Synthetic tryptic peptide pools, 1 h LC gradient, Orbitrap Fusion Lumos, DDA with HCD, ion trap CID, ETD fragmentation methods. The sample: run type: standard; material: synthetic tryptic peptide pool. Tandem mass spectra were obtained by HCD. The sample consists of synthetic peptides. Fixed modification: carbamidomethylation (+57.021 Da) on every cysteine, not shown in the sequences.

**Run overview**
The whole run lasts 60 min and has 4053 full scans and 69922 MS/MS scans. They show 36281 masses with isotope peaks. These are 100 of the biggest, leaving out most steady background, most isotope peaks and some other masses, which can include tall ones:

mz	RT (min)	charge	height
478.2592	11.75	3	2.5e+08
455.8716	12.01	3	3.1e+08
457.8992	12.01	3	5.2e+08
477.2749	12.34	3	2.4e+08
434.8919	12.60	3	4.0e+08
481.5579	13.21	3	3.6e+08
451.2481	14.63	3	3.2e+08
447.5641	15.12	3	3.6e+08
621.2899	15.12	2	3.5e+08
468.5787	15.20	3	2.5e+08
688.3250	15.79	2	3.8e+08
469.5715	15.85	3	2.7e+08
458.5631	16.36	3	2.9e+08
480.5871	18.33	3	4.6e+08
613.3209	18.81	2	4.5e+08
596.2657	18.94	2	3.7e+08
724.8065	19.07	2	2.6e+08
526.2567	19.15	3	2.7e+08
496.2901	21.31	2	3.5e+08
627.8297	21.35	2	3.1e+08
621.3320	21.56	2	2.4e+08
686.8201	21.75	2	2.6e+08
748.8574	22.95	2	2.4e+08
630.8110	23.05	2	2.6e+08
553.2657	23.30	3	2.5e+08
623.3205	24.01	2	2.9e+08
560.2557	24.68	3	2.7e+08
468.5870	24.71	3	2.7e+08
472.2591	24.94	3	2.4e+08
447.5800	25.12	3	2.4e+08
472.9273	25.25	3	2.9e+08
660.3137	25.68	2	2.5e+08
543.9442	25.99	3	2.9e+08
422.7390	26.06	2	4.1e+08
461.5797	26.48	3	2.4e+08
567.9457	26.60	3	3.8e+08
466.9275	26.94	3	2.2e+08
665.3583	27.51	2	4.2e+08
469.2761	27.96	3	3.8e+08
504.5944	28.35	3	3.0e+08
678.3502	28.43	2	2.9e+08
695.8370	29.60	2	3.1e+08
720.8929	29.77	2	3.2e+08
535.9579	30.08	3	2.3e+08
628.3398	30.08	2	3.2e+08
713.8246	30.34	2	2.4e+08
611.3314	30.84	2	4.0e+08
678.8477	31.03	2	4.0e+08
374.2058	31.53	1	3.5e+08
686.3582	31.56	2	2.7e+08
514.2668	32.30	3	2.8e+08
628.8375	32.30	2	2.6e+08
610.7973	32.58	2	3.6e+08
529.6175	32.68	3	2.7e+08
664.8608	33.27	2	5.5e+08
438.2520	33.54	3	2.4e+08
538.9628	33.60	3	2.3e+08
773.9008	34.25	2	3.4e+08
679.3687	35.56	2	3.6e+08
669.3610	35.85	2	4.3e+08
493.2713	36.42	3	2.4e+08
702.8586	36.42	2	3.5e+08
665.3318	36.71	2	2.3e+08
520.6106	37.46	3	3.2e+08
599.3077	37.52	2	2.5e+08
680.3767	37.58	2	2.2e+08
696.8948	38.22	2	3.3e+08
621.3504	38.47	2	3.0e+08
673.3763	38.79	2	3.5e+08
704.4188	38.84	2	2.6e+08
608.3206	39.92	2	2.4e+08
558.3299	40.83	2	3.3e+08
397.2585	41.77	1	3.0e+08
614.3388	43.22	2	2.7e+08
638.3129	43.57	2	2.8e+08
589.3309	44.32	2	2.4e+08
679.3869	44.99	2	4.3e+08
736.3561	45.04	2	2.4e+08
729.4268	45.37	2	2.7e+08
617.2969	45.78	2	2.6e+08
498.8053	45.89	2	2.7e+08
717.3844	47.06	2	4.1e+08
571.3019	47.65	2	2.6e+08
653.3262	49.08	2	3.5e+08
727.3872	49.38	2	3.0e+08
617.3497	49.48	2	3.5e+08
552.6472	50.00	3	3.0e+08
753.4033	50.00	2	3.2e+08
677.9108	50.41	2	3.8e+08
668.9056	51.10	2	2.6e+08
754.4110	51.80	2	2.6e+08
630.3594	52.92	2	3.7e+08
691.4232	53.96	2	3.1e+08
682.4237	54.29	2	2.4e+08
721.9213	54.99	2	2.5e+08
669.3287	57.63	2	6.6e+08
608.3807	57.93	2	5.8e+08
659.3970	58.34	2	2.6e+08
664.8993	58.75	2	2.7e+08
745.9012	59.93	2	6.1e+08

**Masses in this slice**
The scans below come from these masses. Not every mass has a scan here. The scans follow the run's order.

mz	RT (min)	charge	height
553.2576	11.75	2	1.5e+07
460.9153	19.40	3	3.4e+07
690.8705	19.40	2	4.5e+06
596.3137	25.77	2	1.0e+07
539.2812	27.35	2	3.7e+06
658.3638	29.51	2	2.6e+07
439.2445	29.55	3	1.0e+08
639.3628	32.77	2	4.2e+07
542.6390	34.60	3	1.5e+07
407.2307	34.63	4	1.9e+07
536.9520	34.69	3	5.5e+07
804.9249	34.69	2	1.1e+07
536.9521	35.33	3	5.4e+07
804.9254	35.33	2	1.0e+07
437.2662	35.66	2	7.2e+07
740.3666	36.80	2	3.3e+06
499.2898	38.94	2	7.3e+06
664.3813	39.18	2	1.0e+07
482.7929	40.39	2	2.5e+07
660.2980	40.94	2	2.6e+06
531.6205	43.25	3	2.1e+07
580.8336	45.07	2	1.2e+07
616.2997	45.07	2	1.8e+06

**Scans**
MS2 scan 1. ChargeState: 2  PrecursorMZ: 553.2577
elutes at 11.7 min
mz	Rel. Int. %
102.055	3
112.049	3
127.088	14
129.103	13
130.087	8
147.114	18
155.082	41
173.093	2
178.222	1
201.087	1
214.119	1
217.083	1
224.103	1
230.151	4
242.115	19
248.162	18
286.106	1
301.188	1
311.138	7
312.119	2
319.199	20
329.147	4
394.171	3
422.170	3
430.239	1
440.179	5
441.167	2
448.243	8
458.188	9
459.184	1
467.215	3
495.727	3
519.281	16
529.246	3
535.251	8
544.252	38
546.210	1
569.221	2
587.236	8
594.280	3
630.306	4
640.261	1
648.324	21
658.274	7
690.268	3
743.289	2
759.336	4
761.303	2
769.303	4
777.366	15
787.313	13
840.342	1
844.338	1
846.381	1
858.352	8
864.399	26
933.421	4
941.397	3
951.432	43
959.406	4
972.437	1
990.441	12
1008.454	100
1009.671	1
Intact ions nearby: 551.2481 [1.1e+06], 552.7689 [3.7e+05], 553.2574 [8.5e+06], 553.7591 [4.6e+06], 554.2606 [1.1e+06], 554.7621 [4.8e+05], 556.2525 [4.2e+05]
What it could be:
1. PGSSEEAEATK (very strong, 99%)
Annotated peaks:
147.114 → y1
248.162 → y2
319.199 → y3
448.243 → y4
519.281 → y5
648.324 → y6
777.366 → y7
864.399 → y8
951.432 → y9
1008.454 → y10
155.082 → b2
242.115 → b3
329.147 → b4
458.188 → b5
587.236 → b6
658.274 → b7
787.313 → b8
858.352 → b9
959.406 → b10
129.103 → y1-H2O
130.087 → y1-NH3
230.151 → y2-H2O
301.188 → y3-H2O
430.239 → y4-H2O
846.381 → y8-H2O
933.421 → y9-H2O
467.215 → y9-H2O++
990.441 → y10-H2O
495.727 → y10-H2O++
224.103 → b3-H2O
311.138 → b4-H2O
440.179 → b5-H2O
569.221 → b6-H2O
640.261 → b7-H2O
769.303 → b8-H2O
840.342 → b9-H2O
941.397 → b10-H2O
127.088 → a2
214.119 → a3
544.252 → precursor-H2O++
173.093 → internal AT
201.087 → internal EA
217.083 → internal SE
102.055 → E immonium
459.184 → b5 13C

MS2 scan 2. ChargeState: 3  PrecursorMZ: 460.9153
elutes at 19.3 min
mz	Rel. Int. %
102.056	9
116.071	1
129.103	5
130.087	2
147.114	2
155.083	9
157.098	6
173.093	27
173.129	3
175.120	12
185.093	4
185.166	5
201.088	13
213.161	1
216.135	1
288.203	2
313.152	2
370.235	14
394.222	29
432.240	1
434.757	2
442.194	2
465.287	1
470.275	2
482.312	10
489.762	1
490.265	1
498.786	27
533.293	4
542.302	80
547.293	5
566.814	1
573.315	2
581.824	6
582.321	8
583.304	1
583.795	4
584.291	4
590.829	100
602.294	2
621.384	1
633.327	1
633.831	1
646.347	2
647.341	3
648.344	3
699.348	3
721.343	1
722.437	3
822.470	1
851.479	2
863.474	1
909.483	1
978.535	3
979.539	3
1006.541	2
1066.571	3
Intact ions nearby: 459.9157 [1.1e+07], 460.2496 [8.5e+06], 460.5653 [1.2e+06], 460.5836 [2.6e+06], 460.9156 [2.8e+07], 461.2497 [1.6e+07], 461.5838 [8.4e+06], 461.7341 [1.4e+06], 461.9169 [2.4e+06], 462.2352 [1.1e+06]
What it could be:
1. AEPSGAETRPPIR (very strong, 99%)
Annotated peaks:
175.120 → y1
288.203 → y2
482.312 → y4
370.235 → y6++
434.757 → y7++
470.275 → y8++
498.786 → y9++
542.302 → y10++
590.829 → y11++
394.222 → y11+++
201.088 → b2
442.194 → b5
465.287 → y4-NH3
621.384 → y5-NH3
722.437 → y6-NH3
851.479 → y7-NH3
979.539 → y9-NH3
1066.571 → y10-NH3
533.293 → y10-H2O++
581.824 → y11-H2O++
582.321 → y11-NH3++
646.347 → y12-H2O++
173.093 → a2
157.098 → internal PS-CO
185.093 → internal PS
313.152 → internal PSGA
102.056 → E immonium

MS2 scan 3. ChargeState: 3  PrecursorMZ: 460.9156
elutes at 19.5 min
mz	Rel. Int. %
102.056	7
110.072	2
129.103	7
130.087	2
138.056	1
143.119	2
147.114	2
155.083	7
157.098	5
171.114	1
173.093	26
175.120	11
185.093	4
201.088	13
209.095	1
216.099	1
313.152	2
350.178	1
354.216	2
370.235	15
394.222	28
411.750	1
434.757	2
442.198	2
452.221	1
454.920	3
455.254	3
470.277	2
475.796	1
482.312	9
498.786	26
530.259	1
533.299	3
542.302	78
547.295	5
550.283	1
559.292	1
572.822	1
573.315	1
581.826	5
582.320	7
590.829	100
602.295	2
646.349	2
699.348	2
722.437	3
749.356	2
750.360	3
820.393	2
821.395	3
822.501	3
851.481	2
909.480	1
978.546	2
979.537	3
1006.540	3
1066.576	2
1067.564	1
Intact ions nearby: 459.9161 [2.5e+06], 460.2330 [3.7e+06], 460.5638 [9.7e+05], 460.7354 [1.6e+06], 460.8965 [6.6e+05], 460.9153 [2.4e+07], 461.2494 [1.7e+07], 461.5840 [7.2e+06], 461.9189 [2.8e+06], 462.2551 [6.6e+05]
The same precursor as scan 2 and at about the same time. Shared peaks include scan 2's y4, y6++, y7++, y8++, y9++, y10++, y11++ and y11+++.
What it could be:
1. AEPSGAETRPPIR (very strong, 99%)
Annotated peaks:
175.120 → y1
482.312 → y4
370.235 → y6++
434.757 → y7++
470.277 → y8++
498.786 → y9++
542.302 → y10++
590.829 → y11++
394.222 → y11+++
201.088 → b2
442.198 → b5
722.437 → y6-NH3
851.481 → y7-NH3
978.546 → y9-H2O
979.537 → y9-NH3
1066.576 → y10-NH3
533.299 → y10-H2O++
581.826 → y11-H2O++
582.320 → y11-NH3++
646.349 → y12-H2O++
173.093 → a2
157.098 → internal PS-CO
185.093 → internal PS
216.099 → internal SGA
313.152 → internal PSGA
102.056 → E immonium
1067.564 → y10-NH3 13C

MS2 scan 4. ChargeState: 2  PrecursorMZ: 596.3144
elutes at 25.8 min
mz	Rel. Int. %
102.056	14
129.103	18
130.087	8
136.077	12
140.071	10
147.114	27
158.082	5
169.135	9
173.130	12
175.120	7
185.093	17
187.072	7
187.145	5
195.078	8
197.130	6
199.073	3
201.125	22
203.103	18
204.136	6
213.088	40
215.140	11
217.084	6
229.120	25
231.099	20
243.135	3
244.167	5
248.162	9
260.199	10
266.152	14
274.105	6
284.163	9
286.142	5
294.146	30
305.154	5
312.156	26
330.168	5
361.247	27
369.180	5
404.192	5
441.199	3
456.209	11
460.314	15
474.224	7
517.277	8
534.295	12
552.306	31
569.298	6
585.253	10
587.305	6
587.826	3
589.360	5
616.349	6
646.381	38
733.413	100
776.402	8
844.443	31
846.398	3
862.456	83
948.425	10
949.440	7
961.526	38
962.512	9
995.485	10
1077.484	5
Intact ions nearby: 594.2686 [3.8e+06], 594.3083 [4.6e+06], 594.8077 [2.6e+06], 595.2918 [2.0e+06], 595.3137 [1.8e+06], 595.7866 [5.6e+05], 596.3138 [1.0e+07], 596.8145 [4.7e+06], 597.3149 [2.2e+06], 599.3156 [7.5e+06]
What it could be:
1. ETVESGEVTIK (very strong, 99%)
Annotated peaks:
147.114 → y1
260.199 → y2
361.247 → y3
460.314 → y4
589.360 → y5
646.381 → y6
733.413 → y7
862.456 → y8
961.526 → y9
231.099 → b2
330.168 → b3
129.103 → y1-H2O
130.087 → y1-NH3
844.443 → y8-H2O
213.088 → b2-H2O
312.156 → b3-H2O
441.199 → b4-H2O
585.253 → b6-H2O
102.056 → a1
203.103 → a2
587.305 → precursor-H2O++
173.130 → internal TV-CO
187.072 → internal GE
187.145 → internal TI-CO
197.130 → internal TI-H2O
199.073 → internal ES-H2O
201.125 → internal TV
215.140 → internal TI
217.084 → internal ES
229.120 → internal VE
274.105 → internal ESG
286.142 → internal GEV

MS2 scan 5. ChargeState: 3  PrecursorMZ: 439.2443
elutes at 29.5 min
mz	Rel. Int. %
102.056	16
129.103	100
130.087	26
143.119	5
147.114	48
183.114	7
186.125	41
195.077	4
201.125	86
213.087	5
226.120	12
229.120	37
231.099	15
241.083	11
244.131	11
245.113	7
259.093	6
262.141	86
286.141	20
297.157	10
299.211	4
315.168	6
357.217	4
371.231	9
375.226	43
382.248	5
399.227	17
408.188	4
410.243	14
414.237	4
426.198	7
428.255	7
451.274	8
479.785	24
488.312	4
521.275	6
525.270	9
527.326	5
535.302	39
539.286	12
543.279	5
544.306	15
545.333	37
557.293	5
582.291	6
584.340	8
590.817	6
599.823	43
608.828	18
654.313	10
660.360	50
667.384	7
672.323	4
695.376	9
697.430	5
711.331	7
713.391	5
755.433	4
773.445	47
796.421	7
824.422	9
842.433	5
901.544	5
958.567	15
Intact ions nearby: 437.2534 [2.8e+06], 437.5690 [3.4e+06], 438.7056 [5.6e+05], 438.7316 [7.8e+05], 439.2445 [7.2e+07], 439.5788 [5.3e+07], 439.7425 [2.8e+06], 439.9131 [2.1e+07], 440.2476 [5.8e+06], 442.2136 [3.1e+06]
What it could be:
1. VEEGKIDGIIDK (very strong, 99%)
Annotated peaks:
147.114 → y1
262.141 → y2
375.226 → y3
488.312 → y4
545.333 → y5
660.360 → y6
773.445 → y7
901.544 → y8
451.274 → y8++
958.567 → y9
479.785 → y9++
544.306 → y10++
608.828 → y11++
229.120 → b2
543.279 → b5
129.103 → y1-H2O
130.087 → y1-NH3
244.131 → y2-H2O
245.113 → y2-NH3
357.217 → y3-H2O
527.326 → y5-H2O
755.433 → y7-H2O
535.302 → y10-H2O++
599.823 → y11-H2O++
525.270 → b5-H2O
201.125 → a2
186.125 → internal GK
231.099 → internal EE-CO
241.083 → internal EE-H2O
259.093 → internal EE
286.141 → internal IDG
297.157 → internal EGK-H2O
299.211 → internal GKI
315.168 → internal EGK
399.227 → internal IDGI
414.237 → internal GKID
428.255 → internal EGKI
102.056 → E immonium

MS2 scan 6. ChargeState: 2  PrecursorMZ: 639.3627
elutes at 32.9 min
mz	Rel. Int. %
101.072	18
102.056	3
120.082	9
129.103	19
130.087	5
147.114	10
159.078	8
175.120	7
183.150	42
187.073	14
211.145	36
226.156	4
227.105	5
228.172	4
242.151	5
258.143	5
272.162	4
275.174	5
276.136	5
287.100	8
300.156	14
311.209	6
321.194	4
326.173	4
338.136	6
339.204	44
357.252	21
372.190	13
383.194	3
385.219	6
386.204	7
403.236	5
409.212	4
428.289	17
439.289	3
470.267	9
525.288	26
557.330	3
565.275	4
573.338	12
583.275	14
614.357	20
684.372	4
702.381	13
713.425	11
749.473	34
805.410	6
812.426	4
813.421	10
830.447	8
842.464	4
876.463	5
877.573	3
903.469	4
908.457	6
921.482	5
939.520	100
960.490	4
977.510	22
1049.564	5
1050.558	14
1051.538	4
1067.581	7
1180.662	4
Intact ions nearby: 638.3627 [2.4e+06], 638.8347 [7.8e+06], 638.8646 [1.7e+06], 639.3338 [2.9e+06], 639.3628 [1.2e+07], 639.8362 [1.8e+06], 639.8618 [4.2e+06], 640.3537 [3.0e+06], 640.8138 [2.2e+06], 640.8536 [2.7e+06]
What it could be:
1. PLQPEVGEAPLK (very strong, 99%)
Annotated peaks:
147.114 → y1
357.252 → y3
428.289 → y4
557.330 → y5
614.357 → y6
713.425 → y7
842.464 → y8
939.520 → y9
470.267 → y9++
1067.581 → y10
1180.662 → y11
211.145 → b2
339.204 → b3
921.482 → b9
129.103 → y1-H2O
130.087 → y1-NH3
1049.564 → y10-H2O
1050.558 → y10-NH3
525.288 → y10-H2O++
321.194 → b3-H2O
903.469 → b9-H2O
183.150 → a2
311.209 → a3
159.078 → internal GE-CO
187.073 → internal GE
227.105 → internal PE
242.151 → internal LQ
326.173 → internal PEV
383.194 → internal PEVG
583.275 → internal PEVGEA
101.072 → Q immonium
102.056 → E immonium

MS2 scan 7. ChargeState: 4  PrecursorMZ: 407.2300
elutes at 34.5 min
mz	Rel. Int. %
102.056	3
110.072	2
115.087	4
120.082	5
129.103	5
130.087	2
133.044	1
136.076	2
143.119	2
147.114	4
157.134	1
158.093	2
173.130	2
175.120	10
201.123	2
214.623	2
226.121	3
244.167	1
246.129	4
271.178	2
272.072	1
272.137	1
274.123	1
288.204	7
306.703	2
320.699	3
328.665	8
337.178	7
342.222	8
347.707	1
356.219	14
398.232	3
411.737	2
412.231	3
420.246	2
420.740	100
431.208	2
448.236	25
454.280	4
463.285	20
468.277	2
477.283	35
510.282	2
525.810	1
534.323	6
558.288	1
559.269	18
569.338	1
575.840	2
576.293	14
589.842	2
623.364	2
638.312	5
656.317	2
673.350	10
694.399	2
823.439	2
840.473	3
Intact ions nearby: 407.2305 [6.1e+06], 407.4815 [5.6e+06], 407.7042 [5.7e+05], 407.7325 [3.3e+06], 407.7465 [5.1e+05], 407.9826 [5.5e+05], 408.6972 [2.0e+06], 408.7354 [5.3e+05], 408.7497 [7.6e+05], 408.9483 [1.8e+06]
What it could be:
1. RDRVLAELPQCLR (very strong, 99%)
Annotated peaks:
175.120 → y1
288.204 → y2
448.236 → y3
576.293 → y4
673.350 → y5
337.178 → y5++
272.137 → b2
214.623 → b3++
320.699 → b5++
356.219 → b6++
840.473 → b7
420.740 → b7++
477.283 → b8++
525.810 → b9++
589.842 → b10++
158.093 → y1-NH3
271.178 → y2-NH3
431.208 → y3-NH3
558.288 → y4-H2O
559.269 → y4-NH3
656.317 → y5-NH3
328.665 → y5-NH3++
510.282 → b4-NH3
623.364 → b5-NH3
694.399 → b6-NH3
347.707 → b6-NH3++
823.439 → b7-NH3
411.737 → b7-H2O++
412.231 → b7-NH3++
468.277 → b8-H2O++
226.121 → internal PQ
246.129 → internal CL-CO
274.123 → internal CL
102.056 → E immonium
133.044 → C(cam) immonium

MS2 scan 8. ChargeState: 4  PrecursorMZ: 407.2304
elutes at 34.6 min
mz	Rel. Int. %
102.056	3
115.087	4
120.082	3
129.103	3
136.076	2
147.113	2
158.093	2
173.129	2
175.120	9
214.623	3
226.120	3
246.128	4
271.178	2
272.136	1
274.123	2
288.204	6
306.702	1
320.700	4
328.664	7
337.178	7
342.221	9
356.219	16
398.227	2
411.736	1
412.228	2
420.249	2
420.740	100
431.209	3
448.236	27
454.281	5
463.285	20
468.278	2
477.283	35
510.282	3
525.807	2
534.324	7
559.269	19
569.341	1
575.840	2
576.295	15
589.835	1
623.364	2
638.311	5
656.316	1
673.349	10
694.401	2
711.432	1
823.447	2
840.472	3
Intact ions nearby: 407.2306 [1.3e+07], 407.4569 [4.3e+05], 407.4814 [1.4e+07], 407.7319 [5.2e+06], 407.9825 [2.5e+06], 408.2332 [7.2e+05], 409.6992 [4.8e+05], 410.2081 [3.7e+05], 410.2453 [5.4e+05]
The same precursor as scan 7 and at about the same time. Shared peaks include scan 7's b9++, b10++, y1, y2, y3, y4, y5 and y5++.
What it could be:
1. RDRVLAELPQCLR (very strong, 99%)
Annotated peaks:
175.120 → y1
288.204 → y2
448.236 → y3
576.295 → y4
673.349 → y5
337.178 → y5++
272.136 → b2
214.623 → b3++
320.700 → b5++
711.432 → b6
356.219 → b6++
840.472 → b7
420.740 → b7++
477.283 → b8++
525.807 → b9++
589.835 → b10++
158.093 → y1-NH3
271.178 → y2-NH3
431.209 → y3-NH3
559.269 → y4-NH3
656.316 → y5-NH3
328.664 → y5-NH3++
510.282 → b4-NH3
623.364 → b5-NH3
694.401 → b6-NH3
823.447 → b7-NH3
411.736 → b7-H2O++
412.228 → b7-NH3++
468.278 → b8-H2O++
226.120 → internal PQ
246.128 → internal CL-CO
274.123 → internal CL
102.056 → E immonium

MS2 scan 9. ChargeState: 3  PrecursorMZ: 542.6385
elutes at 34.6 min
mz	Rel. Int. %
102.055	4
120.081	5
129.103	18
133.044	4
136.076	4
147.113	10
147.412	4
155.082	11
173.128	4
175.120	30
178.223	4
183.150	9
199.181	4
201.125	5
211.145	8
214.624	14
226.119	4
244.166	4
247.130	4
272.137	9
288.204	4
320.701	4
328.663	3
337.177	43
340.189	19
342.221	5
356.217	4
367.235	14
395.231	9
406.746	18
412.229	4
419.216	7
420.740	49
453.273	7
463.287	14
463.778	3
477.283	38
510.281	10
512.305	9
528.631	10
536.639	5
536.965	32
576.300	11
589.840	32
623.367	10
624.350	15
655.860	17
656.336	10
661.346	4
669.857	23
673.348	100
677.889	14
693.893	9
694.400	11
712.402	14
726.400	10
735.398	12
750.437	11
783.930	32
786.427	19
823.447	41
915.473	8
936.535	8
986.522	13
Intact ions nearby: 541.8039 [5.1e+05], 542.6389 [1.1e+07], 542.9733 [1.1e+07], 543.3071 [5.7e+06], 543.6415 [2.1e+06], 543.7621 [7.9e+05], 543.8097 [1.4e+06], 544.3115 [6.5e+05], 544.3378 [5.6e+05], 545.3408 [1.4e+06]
Same neutral mass as scan 8, in a different charge state and at about the same time. Shared peaks include scan 8's b7++, b8++, b10++, y1, y2, y4, y5 and y5++.
What it could be:
1. RDRVLAELPQCLR (very strong, 99%)
Annotated peaks:
175.120 → y1
288.204 → y2
576.300 → y4
673.348 → y5
337.177 → y5++
786.427 → y6
915.473 → y7
986.522 → y8
677.889 → y11++
735.398 → y12++
272.137 → b2
214.624 → b3++
320.701 → b5++
356.217 → b6++
420.740 → b7++
477.283 → b8++
589.840 → b10++
669.857 → b11++
726.400 → b12++
328.663 → y5-NH3++
510.281 → b4-NH3
623.367 → b5-NH3
694.400 → b6-NH3
823.447 → b7-NH3
412.229 → b7-NH3++
936.535 → b8-NH3
661.346 → b11-NH3++
536.639 → precursor-H2O+++
536.965 → precursor-NH3+++
183.150 → internal LP-CO
211.145 → internal LP
226.119 → internal PQ
340.189 → internal ELP
102.055 → E immonium
133.044 → C(cam) immonium

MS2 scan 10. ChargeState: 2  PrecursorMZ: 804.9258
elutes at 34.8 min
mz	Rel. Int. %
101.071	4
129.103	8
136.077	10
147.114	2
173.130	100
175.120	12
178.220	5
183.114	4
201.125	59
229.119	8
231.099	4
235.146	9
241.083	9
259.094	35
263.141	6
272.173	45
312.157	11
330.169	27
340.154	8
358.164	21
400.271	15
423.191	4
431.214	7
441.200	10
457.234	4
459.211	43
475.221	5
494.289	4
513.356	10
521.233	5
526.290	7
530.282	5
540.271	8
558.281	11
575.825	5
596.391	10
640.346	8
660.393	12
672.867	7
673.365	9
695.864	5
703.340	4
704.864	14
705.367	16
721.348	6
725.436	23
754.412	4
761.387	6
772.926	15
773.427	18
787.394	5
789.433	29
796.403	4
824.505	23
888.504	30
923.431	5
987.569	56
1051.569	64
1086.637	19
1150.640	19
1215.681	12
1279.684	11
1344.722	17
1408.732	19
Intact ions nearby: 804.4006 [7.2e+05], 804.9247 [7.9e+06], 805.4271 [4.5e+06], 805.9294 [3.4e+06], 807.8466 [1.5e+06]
What it could be:
1. TVEEVYVEM[Oxidation]LKPR (very strong, 99%)
Annotated peaks:
175.120 → y1
272.173 → y2
400.271 → y3
513.356 → y4
660.393 → y5
789.433 → y6
888.504 → y7
1051.569 → y8
526.290 → y8++
1150.640 → y9
575.825 → y9++
1279.684 → y10
640.346 → y10++
1408.732 → y11
704.864 → y11++
754.412 → y12++
201.125 → b2
330.169 → b3
459.211 → b4
558.281 → b5
721.348 → b6
596.391 → y5-CH4SO
725.436 → y6-CH4SO
824.505 → y7-CH4SO
987.569 → y8-CH4SO
494.289 → y8-CH4SO++
1086.637 → y9-CH4SO
1215.681 → y10-CH4SO
1344.722 → y11-CH4SO
672.867 → y11-CH4SO++
695.864 → y11-H2O++
183.114 → b2-H2O
312.157 → b3-H2O
441.200 → b4-H2O
540.271 → b5-H2O
703.340 → b6-H2O
173.130 → a2
431.214 → a4
530.282 → a5
772.926 → precursor-CH4SO++
796.403 → precursor-NH3++
229.119 → internal VE
231.099 → internal EE-CO
235.146 → internal VY-CO
241.083 → internal EE-H2O
259.094 → internal EE
263.141 → internal VY
340.154 → internal VEE-H2O
358.164 → internal VEE
457.234 → internal VEEV
521.233 → internal EEVY
136.077 → Y immonium
673.365 → y11-CH4SO++ 13C
705.367 → y11++ 13C
773.427 → precursor-CH4SO++ 13C

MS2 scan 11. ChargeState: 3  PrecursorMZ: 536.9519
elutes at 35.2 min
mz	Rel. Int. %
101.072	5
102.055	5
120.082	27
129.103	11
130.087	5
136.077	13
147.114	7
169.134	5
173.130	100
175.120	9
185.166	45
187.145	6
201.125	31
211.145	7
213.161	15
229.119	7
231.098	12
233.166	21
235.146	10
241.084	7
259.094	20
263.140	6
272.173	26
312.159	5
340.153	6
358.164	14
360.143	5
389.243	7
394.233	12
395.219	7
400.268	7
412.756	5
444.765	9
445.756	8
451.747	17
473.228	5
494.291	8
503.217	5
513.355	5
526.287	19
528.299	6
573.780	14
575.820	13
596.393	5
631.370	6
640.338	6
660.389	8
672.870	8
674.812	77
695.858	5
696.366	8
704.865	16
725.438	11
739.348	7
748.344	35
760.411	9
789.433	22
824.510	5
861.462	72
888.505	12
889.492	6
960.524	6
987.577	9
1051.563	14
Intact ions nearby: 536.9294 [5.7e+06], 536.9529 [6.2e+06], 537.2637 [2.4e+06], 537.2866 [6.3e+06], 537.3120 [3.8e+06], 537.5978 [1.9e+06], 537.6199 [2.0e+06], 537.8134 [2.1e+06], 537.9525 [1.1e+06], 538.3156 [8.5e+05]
Same neutral mass as scan 10, at another charge and at about the same time. Recurring here: that scan's y5, y6, y7, y8, y8++, y9++, y10++ and y11++.
What it could be:
1. TVEEVYVEM[Oxidation]LKPR (very strong, 99%)
Annotated peaks:
175.120 → y1
272.173 → y2
400.268 → y3
513.355 → y4
660.389 → y5
789.433 → y6
395.219 → y6++
888.505 → y7
1051.563 → y8
526.287 → y8++
575.820 → y9++
640.338 → y10++
704.865 → y11++
201.125 → b2
596.393 → y5-CH4SO
725.438 → y6-CH4SO
824.510 → y7-CH4SO
987.577 → y8-CH4SO
494.291 → y8-CH4SO++
672.870 → y11-CH4SO++
695.858 → y11-H2O++
312.159 → b3-H2O
173.130 → a2
340.153 → internal VEE-H2O
358.164 → internal VEE
102.055 → E immonium
136.077 → Y immonium

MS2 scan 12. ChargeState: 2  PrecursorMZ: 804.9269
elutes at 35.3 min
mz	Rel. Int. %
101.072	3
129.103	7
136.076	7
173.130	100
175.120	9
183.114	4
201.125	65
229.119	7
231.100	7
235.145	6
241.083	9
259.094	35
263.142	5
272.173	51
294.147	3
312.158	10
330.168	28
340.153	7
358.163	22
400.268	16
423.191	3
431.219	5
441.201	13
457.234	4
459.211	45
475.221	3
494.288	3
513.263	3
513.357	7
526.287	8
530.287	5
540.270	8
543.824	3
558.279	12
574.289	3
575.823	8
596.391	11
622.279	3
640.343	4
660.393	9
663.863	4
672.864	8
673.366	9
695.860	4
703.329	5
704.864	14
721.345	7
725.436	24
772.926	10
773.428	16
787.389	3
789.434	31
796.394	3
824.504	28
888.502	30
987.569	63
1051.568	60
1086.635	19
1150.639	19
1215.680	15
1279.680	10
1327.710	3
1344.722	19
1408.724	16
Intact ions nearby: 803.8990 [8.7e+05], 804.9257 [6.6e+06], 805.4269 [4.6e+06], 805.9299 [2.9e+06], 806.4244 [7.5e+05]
The same precursor as scan 10. Shared peaks include scan 10's y8, y8++, y9, y9++, y10, y10++, y11 and y11++.
What it could be:
1. TVEEVYVEM[Oxidation]LKPR (very strong, 99%)
Annotated peaks:
175.120 → y1
272.173 → y2
400.268 → y3
513.357 → y4
660.393 → y5
789.434 → y6
888.502 → y7
1051.568 → y8
526.287 → y8++
1150.639 → y9
575.823 → y9++
1279.680 → y10
640.343 → y10++
1408.724 → y11
704.864 → y11++
201.125 → b2
330.168 → b3
459.211 → b4
558.279 → b5
721.345 → b6
596.391 → y5-CH4SO
725.436 → y6-CH4SO
824.504 → y7-CH4SO
987.569 → y8-CH4SO
494.288 → y8-CH4SO++
1086.635 → y9-CH4SO
543.824 → y9-CH4SO++
1215.680 → y10-CH4SO
1344.722 → y11-CH4SO
672.864 → y11-CH4SO++
695.860 → y11-H2O++
183.114 → b2-H2O
312.158 → b3-H2O
441.201 → b4-H2O
540.270 → b5-H2O
703.329 → b6-H2O
173.130 → a2
431.219 → a4
530.287 → a5
772.926 → precursor-CH4SO++
229.119 → internal VE
231.100 → internal EE-CO
235.145 → internal VY-CO
241.083 → internal EE-H2O
259.094 → internal EE
263.142 → internal VY
340.153 → internal VEE-H2O
358.163 → internal VEE
457.234 → internal VEEV
136.076 → Y immonium
673.366 → y11-CH4SO++ 13C
773.428 → precursor-CH4SO++ 13C

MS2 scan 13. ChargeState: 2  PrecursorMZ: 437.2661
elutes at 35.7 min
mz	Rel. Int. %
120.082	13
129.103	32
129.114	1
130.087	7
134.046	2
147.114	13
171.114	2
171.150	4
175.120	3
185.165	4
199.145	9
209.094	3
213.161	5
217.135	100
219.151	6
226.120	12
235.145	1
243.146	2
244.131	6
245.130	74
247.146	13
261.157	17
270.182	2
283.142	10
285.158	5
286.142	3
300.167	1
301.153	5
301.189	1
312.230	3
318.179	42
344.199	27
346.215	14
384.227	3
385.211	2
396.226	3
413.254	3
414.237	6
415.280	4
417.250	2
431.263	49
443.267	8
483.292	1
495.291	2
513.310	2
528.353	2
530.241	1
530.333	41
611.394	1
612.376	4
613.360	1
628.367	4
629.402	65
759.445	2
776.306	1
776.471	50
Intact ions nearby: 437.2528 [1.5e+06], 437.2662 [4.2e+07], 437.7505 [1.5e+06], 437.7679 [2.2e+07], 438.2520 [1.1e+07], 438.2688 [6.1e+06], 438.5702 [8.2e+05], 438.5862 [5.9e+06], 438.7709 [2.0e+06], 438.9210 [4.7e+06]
What it could be:
1. PFVVLGNK (very strong, 99%)
Annotated peaks:
147.114 → y1
261.157 → y2
318.179 → y3
431.263 → y4
530.333 → y5
629.402 → y6
776.471 → y7
245.130 → b2
344.199 → b3
443.267 → b4
129.103 → y1-H2O
130.087 → y1-NH3
243.146 → y2-H2O
244.131 → y2-NH3
300.167 → y3-H2O
301.153 → y3-NH3
413.254 → y4-H2O
414.237 → y4-NH3
513.310 → y5-NH3
612.376 → y6-NH3
759.445 → y7-NH3
217.135 → a2
171.114 → internal LG
171.150 → internal VV-CO
185.165 → internal VL-CO
199.145 → internal VV
213.161 → internal VL
219.151 → internal FV-CO
247.146 → internal FV
270.182 → internal VLG
285.158 → internal LGN
312.230 → internal VVL
346.215 → internal FVV
384.227 → internal VLGN
120.082 → F immonium

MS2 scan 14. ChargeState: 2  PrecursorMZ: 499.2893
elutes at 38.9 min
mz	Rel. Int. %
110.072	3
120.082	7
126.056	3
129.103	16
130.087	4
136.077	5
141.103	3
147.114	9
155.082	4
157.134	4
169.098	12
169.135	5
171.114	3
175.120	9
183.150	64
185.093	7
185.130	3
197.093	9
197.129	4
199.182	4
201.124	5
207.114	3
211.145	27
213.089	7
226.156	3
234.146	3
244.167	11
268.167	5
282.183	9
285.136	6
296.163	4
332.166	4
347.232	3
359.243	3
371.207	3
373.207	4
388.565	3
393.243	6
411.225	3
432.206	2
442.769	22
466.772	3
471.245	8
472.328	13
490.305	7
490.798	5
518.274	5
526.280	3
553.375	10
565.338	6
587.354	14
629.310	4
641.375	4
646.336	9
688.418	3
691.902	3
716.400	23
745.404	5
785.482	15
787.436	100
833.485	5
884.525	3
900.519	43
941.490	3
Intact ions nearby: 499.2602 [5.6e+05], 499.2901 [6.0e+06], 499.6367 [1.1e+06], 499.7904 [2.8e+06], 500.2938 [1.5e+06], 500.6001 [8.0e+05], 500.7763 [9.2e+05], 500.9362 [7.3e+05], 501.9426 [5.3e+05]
What it could be:
1. PLAEDLLAR (very strong, 99%)
Annotated peaks:
175.120 → y1
359.243 → y3
472.328 → y4
587.354 → y5
716.400 → y6
787.436 → y7
900.519 → y8
211.145 → b2
282.183 → b3
411.225 → b4
183.150 → a2
157.134 → internal LA-CO
185.130 → internal LA
471.245 → internal EDLL

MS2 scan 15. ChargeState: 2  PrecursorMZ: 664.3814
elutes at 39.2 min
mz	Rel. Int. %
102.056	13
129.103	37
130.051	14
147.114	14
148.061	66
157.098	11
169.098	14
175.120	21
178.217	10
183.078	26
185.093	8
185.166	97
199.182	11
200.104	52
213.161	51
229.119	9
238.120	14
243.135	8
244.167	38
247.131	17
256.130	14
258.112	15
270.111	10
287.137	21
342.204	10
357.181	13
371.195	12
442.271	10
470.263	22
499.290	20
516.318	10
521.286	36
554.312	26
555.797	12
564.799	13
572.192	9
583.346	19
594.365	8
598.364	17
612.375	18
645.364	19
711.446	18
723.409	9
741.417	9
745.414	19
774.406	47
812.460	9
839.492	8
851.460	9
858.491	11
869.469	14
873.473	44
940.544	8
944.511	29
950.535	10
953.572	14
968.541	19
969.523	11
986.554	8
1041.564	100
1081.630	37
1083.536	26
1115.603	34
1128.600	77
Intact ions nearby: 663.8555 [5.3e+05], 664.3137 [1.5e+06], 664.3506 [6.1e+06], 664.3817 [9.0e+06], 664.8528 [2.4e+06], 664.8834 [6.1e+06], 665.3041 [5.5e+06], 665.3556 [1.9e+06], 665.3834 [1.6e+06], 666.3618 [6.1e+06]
What it could be:
1. LVEQLKLEAGVE (very strong, 99%)
Annotated peaks:
148.061 → y1
247.131 → y2
745.414 → y7
858.491 → y8
986.554 → y9
1115.603 → y10
213.161 → b2
342.204 → b3
470.263 → b4
583.346 → b5
711.446 → b6
953.572 → b8
1081.630 → b10
130.051 → y1-H2O
229.119 → y2-H2O
357.181 → y4-H2O
968.541 → y9-H2O
969.523 → y9-NH3
185.166 → a2
442.271 → a4
258.112 → internal EAG
371.195 → internal EQL
499.290 → internal EQLK
102.056 → E immonium

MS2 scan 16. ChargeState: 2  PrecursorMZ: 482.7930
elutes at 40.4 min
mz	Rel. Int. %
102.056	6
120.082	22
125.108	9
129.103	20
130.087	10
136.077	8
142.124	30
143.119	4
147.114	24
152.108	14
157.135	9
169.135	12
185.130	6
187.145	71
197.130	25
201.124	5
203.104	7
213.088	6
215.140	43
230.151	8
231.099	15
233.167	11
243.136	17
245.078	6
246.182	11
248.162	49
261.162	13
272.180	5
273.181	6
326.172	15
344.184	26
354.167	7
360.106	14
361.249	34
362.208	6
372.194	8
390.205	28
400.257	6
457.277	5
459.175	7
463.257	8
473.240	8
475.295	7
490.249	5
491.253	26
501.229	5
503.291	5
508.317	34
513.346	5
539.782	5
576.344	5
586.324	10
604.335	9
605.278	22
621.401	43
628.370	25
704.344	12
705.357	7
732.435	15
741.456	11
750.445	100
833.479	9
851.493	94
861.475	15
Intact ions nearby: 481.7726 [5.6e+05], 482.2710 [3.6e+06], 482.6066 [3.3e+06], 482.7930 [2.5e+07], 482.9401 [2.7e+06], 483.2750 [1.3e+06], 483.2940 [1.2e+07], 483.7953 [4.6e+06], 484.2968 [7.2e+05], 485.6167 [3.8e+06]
What it could be:
1. LTELFITK (very strong, 99%)
Annotated peaks:
147.114 → y1
248.162 → y2
361.249 → y3
508.317 → y4
621.401 → y5
750.445 → y6
851.493 → y7
215.140 → b2
344.184 → b3
604.335 → b5
129.103 → y1-H2O
130.087 → y1-NH3
230.151 → y2-H2O
732.435 → y6-H2O
833.479 → y7-H2O
197.130 → b2-H2O
326.172 → b3-H2O
586.324 → b5-H2O
187.145 → a2
576.344 → a5
203.104 → internal TE-CO
213.088 → internal TE-H2O
231.099 → internal TE
233.167 → internal LF-CO
243.136 → internal EL
261.162 → internal LF
362.208 → internal FIT
372.194 → internal ELF-H2O
390.205 → internal ELF
475.295 → internal LFIT
491.253 → internal TELF
503.291 → internal ELFI
102.056 → E immonium
120.082 → F immonium

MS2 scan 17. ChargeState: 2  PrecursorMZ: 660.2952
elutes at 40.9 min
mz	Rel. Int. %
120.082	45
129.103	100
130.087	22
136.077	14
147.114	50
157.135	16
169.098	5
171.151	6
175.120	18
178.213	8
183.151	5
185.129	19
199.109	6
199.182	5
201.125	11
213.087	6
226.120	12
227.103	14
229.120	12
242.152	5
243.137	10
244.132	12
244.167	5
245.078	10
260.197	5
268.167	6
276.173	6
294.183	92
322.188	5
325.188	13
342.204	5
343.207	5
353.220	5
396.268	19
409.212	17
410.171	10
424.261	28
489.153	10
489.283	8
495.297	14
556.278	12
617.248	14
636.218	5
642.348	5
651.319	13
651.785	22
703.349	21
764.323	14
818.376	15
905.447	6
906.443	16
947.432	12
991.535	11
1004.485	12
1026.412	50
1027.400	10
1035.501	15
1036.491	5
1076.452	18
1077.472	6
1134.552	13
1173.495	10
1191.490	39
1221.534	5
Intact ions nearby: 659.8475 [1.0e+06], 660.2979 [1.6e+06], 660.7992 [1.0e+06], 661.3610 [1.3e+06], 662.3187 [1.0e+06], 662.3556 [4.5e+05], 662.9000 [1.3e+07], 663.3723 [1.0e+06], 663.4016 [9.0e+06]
What it could be:
1. KDEEDFFDFK (very strong, 99%)
Annotated peaks:
147.114 → y1
294.183 → y2
409.212 → y3
556.278 → y4
703.349 → y5
818.376 → y6
947.432 → y7
1076.452 → y8
1191.490 → y9
244.132 → b2
617.248 → b5
764.323 → b6
1026.412 → b8
1173.495 → b9
129.103 → y1-H2O
130.087 → y1-NH3
276.173 → y2-H2O
226.120 → b2-H2O
227.103 → b2-NH3
651.785 → precursor-NH3++
245.078 → internal DE
410.171 → internal DFF
489.153 → internal DEED
120.082 → F immonium
1027.400 → b8 13C
1077.472 → y8 13C

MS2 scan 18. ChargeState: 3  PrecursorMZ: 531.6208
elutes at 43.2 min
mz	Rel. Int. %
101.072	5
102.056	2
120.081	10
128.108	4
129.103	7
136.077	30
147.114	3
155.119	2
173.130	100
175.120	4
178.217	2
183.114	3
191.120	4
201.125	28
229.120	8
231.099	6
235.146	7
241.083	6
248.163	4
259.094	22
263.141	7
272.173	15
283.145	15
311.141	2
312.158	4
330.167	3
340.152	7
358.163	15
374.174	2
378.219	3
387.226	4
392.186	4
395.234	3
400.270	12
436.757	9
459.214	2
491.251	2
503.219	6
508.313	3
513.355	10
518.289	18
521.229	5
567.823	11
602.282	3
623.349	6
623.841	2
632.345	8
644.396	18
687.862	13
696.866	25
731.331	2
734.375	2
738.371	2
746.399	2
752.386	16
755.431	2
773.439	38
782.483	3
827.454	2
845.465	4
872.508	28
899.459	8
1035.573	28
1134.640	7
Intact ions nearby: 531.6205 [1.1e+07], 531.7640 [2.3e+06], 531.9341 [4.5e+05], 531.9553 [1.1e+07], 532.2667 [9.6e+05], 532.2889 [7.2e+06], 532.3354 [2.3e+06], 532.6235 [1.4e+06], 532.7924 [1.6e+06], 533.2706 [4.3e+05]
Against scan 11, the neutral mass is about 15.99 Da lighter. Shared peaks include that scan's b2, y1, y2, y3 and y4. Moved by the same mass, divided by the ion's charge: scan 11's y5 to 644.396, y6 to 773.439, y6++ to 387.226, y7 to 872.508, y8 to 1035.573.
What it could be:
1. TVEEVYVEMLKPR (very strong, 99%)
Annotated peaks:
175.120 → y1
272.173 → y2
400.270 → y3
513.355 → y4
644.396 → y5
773.439 → y6
387.226 → y6++
872.508 → y7
436.757 → y7++
1035.573 → y8
518.289 → y8++
1134.640 → y9
567.823 → y9++
632.345 → y10++
696.866 → y11++
746.399 → y12++
201.125 → b2
330.167 → b3
459.214 → b4
755.431 → y6-H2O
378.219 → y6-H2O++
687.862 → y11-H2O++
183.114 → b2-H2O
312.158 → b3-H2O
173.130 → a2
229.120 → internal VE
231.099 → internal EE-CO
235.146 → internal VY-CO
241.083 → internal EE-H2O
259.094 → internal EE
263.141 → internal VY
340.152 → internal VEE-H2O
358.163 → internal VEE
374.174 → internal EML
392.186 → internal EVY
491.251 → internal EVYV
521.229 → internal EEVY
102.056 → E immonium
136.077 → Y immonium

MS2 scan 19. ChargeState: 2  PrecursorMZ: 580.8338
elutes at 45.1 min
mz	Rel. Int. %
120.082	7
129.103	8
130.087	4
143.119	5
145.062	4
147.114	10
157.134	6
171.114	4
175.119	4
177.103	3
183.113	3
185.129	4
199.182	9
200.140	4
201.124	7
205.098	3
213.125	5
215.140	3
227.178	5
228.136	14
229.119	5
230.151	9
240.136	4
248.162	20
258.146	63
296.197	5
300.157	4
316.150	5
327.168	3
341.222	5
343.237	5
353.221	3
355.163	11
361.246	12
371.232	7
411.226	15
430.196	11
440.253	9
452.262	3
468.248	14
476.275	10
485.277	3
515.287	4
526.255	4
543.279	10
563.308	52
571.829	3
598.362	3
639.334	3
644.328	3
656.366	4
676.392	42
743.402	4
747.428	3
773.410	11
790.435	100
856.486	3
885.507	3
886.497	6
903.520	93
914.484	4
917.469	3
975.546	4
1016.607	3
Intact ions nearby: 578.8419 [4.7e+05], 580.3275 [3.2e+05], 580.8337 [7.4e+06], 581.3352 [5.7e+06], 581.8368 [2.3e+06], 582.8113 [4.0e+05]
What it could be:
1. SGILNLSDITK (very strong, 99%)
Annotated peaks:
147.114 → y1
248.162 → y2
361.246 → y3
476.275 → y4
563.308 → y5
676.392 → y6
790.435 → y7
903.520 → y8
452.262 → y8++
1016.607 → y9
145.062 → b2
258.146 → b3
371.232 → b4
485.277 → b5
598.362 → b6
129.103 → y1-H2O
130.087 → y1-NH3
343.237 → y3-H2O
773.410 → y7-NH3
885.507 → y8-H2O
886.497 → y8-NH3
240.136 → b3-H2O
353.221 → b4-H2O
468.248 → b5-NH3
230.151 → a3
571.829 → precursor-H2O++
143.119 → internal GI-CO
171.114 → internal GI
183.113 → internal LS-H2O
199.182 → internal IL-CO
200.140 → internal LN-CO
201.124 → internal LS
215.140 → internal IT
227.178 → internal IL
228.136 → internal LN
229.119 → internal DI
316.150 → internal LSD
341.222 → internal ILN
430.196 → internal NLSD

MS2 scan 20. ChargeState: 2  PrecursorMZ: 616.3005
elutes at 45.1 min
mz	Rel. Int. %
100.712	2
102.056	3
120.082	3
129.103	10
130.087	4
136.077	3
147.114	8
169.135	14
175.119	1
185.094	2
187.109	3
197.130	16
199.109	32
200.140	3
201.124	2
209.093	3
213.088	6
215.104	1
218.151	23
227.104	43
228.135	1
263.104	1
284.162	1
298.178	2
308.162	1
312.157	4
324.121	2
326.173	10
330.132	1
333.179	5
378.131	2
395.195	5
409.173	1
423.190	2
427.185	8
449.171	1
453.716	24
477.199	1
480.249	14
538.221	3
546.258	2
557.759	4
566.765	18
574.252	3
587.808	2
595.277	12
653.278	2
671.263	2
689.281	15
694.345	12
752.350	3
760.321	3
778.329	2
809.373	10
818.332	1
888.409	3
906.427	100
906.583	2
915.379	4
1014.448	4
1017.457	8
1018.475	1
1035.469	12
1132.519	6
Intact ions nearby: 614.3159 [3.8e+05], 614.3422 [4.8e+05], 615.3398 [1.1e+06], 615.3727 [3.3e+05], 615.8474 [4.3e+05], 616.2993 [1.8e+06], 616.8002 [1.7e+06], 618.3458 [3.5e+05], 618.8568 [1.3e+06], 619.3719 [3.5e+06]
What it could be:
1. VPEPDVDFDAK (very strong, 99%)
Annotated peaks:
147.114 → y1
218.151 → y2
333.179 → y3
480.249 → y4
595.277 → y5
694.345 → y6
809.373 → y7
906.427 → y8
453.716 → y8++
1035.469 → y9
1132.519 → y10
566.765 → y10++
197.130 → b2
326.173 → b3
752.350 → b7
1014.448 → b9
129.103 → y1-H2O
130.087 → y1-NH3
200.140 → y2-H2O
201.124 → y2-NH3
888.409 → y8-H2O
1017.457 → y9-H2O
557.759 → y10-H2O++
308.162 → b3-H2O
169.135 → a2
298.178 → a3
185.094 → internal PD-CO
187.109 → internal DV-CO
199.109 → internal PE-CO
209.093 → internal PE-H2O
213.088 → internal PD
215.104 → internal DV
227.104 → internal PE
263.104 → internal DF
312.157 → internal PDV
330.132 → internal DVD
378.131 → internal DFD
427.185 → internal PDVD
449.171 → internal DFDA
477.199 → internal DVDF
574.252 → internal PDVDF
653.278 → internal PEPDVD
689.281 → internal PDVDFD
102.056 → E immonium
120.082 → F immonium
1018.475 → y9-H2O 13C

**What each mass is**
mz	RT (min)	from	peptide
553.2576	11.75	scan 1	PGSSEEAEATK
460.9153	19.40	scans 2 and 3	AEPSGAETRPPIR
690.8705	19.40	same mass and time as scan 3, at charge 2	AEPSGAETRPPIR
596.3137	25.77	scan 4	ETVESGEVTIK
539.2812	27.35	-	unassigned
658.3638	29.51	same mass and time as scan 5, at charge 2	VEEGKIDGIIDK
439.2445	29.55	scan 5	VEEGKIDGIIDK
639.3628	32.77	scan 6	PLQPEVGEAPLK
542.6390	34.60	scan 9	RDRVLAELPQCLR
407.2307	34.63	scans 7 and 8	RDRVLAELPQCLR
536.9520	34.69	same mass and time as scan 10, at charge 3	TVEEVYVEM[Oxidation]LKPR
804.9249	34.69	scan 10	TVEEVYVEM[Oxidation]LKPR
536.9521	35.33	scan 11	TVEEVYVEM[Oxidation]LKPR
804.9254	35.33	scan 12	TVEEVYVEM[Oxidation]LKPR
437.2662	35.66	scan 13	PFVVLGNK
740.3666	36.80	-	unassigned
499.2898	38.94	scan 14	PLAEDLLAR
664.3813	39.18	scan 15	LVEQLKLEAGVE
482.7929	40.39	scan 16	LTELFITK
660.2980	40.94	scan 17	KDEEDFFDFK
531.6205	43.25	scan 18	TVEEVYVEMLKPR
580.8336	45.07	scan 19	SGILNLSDITK
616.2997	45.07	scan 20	VPEPDVDFDAK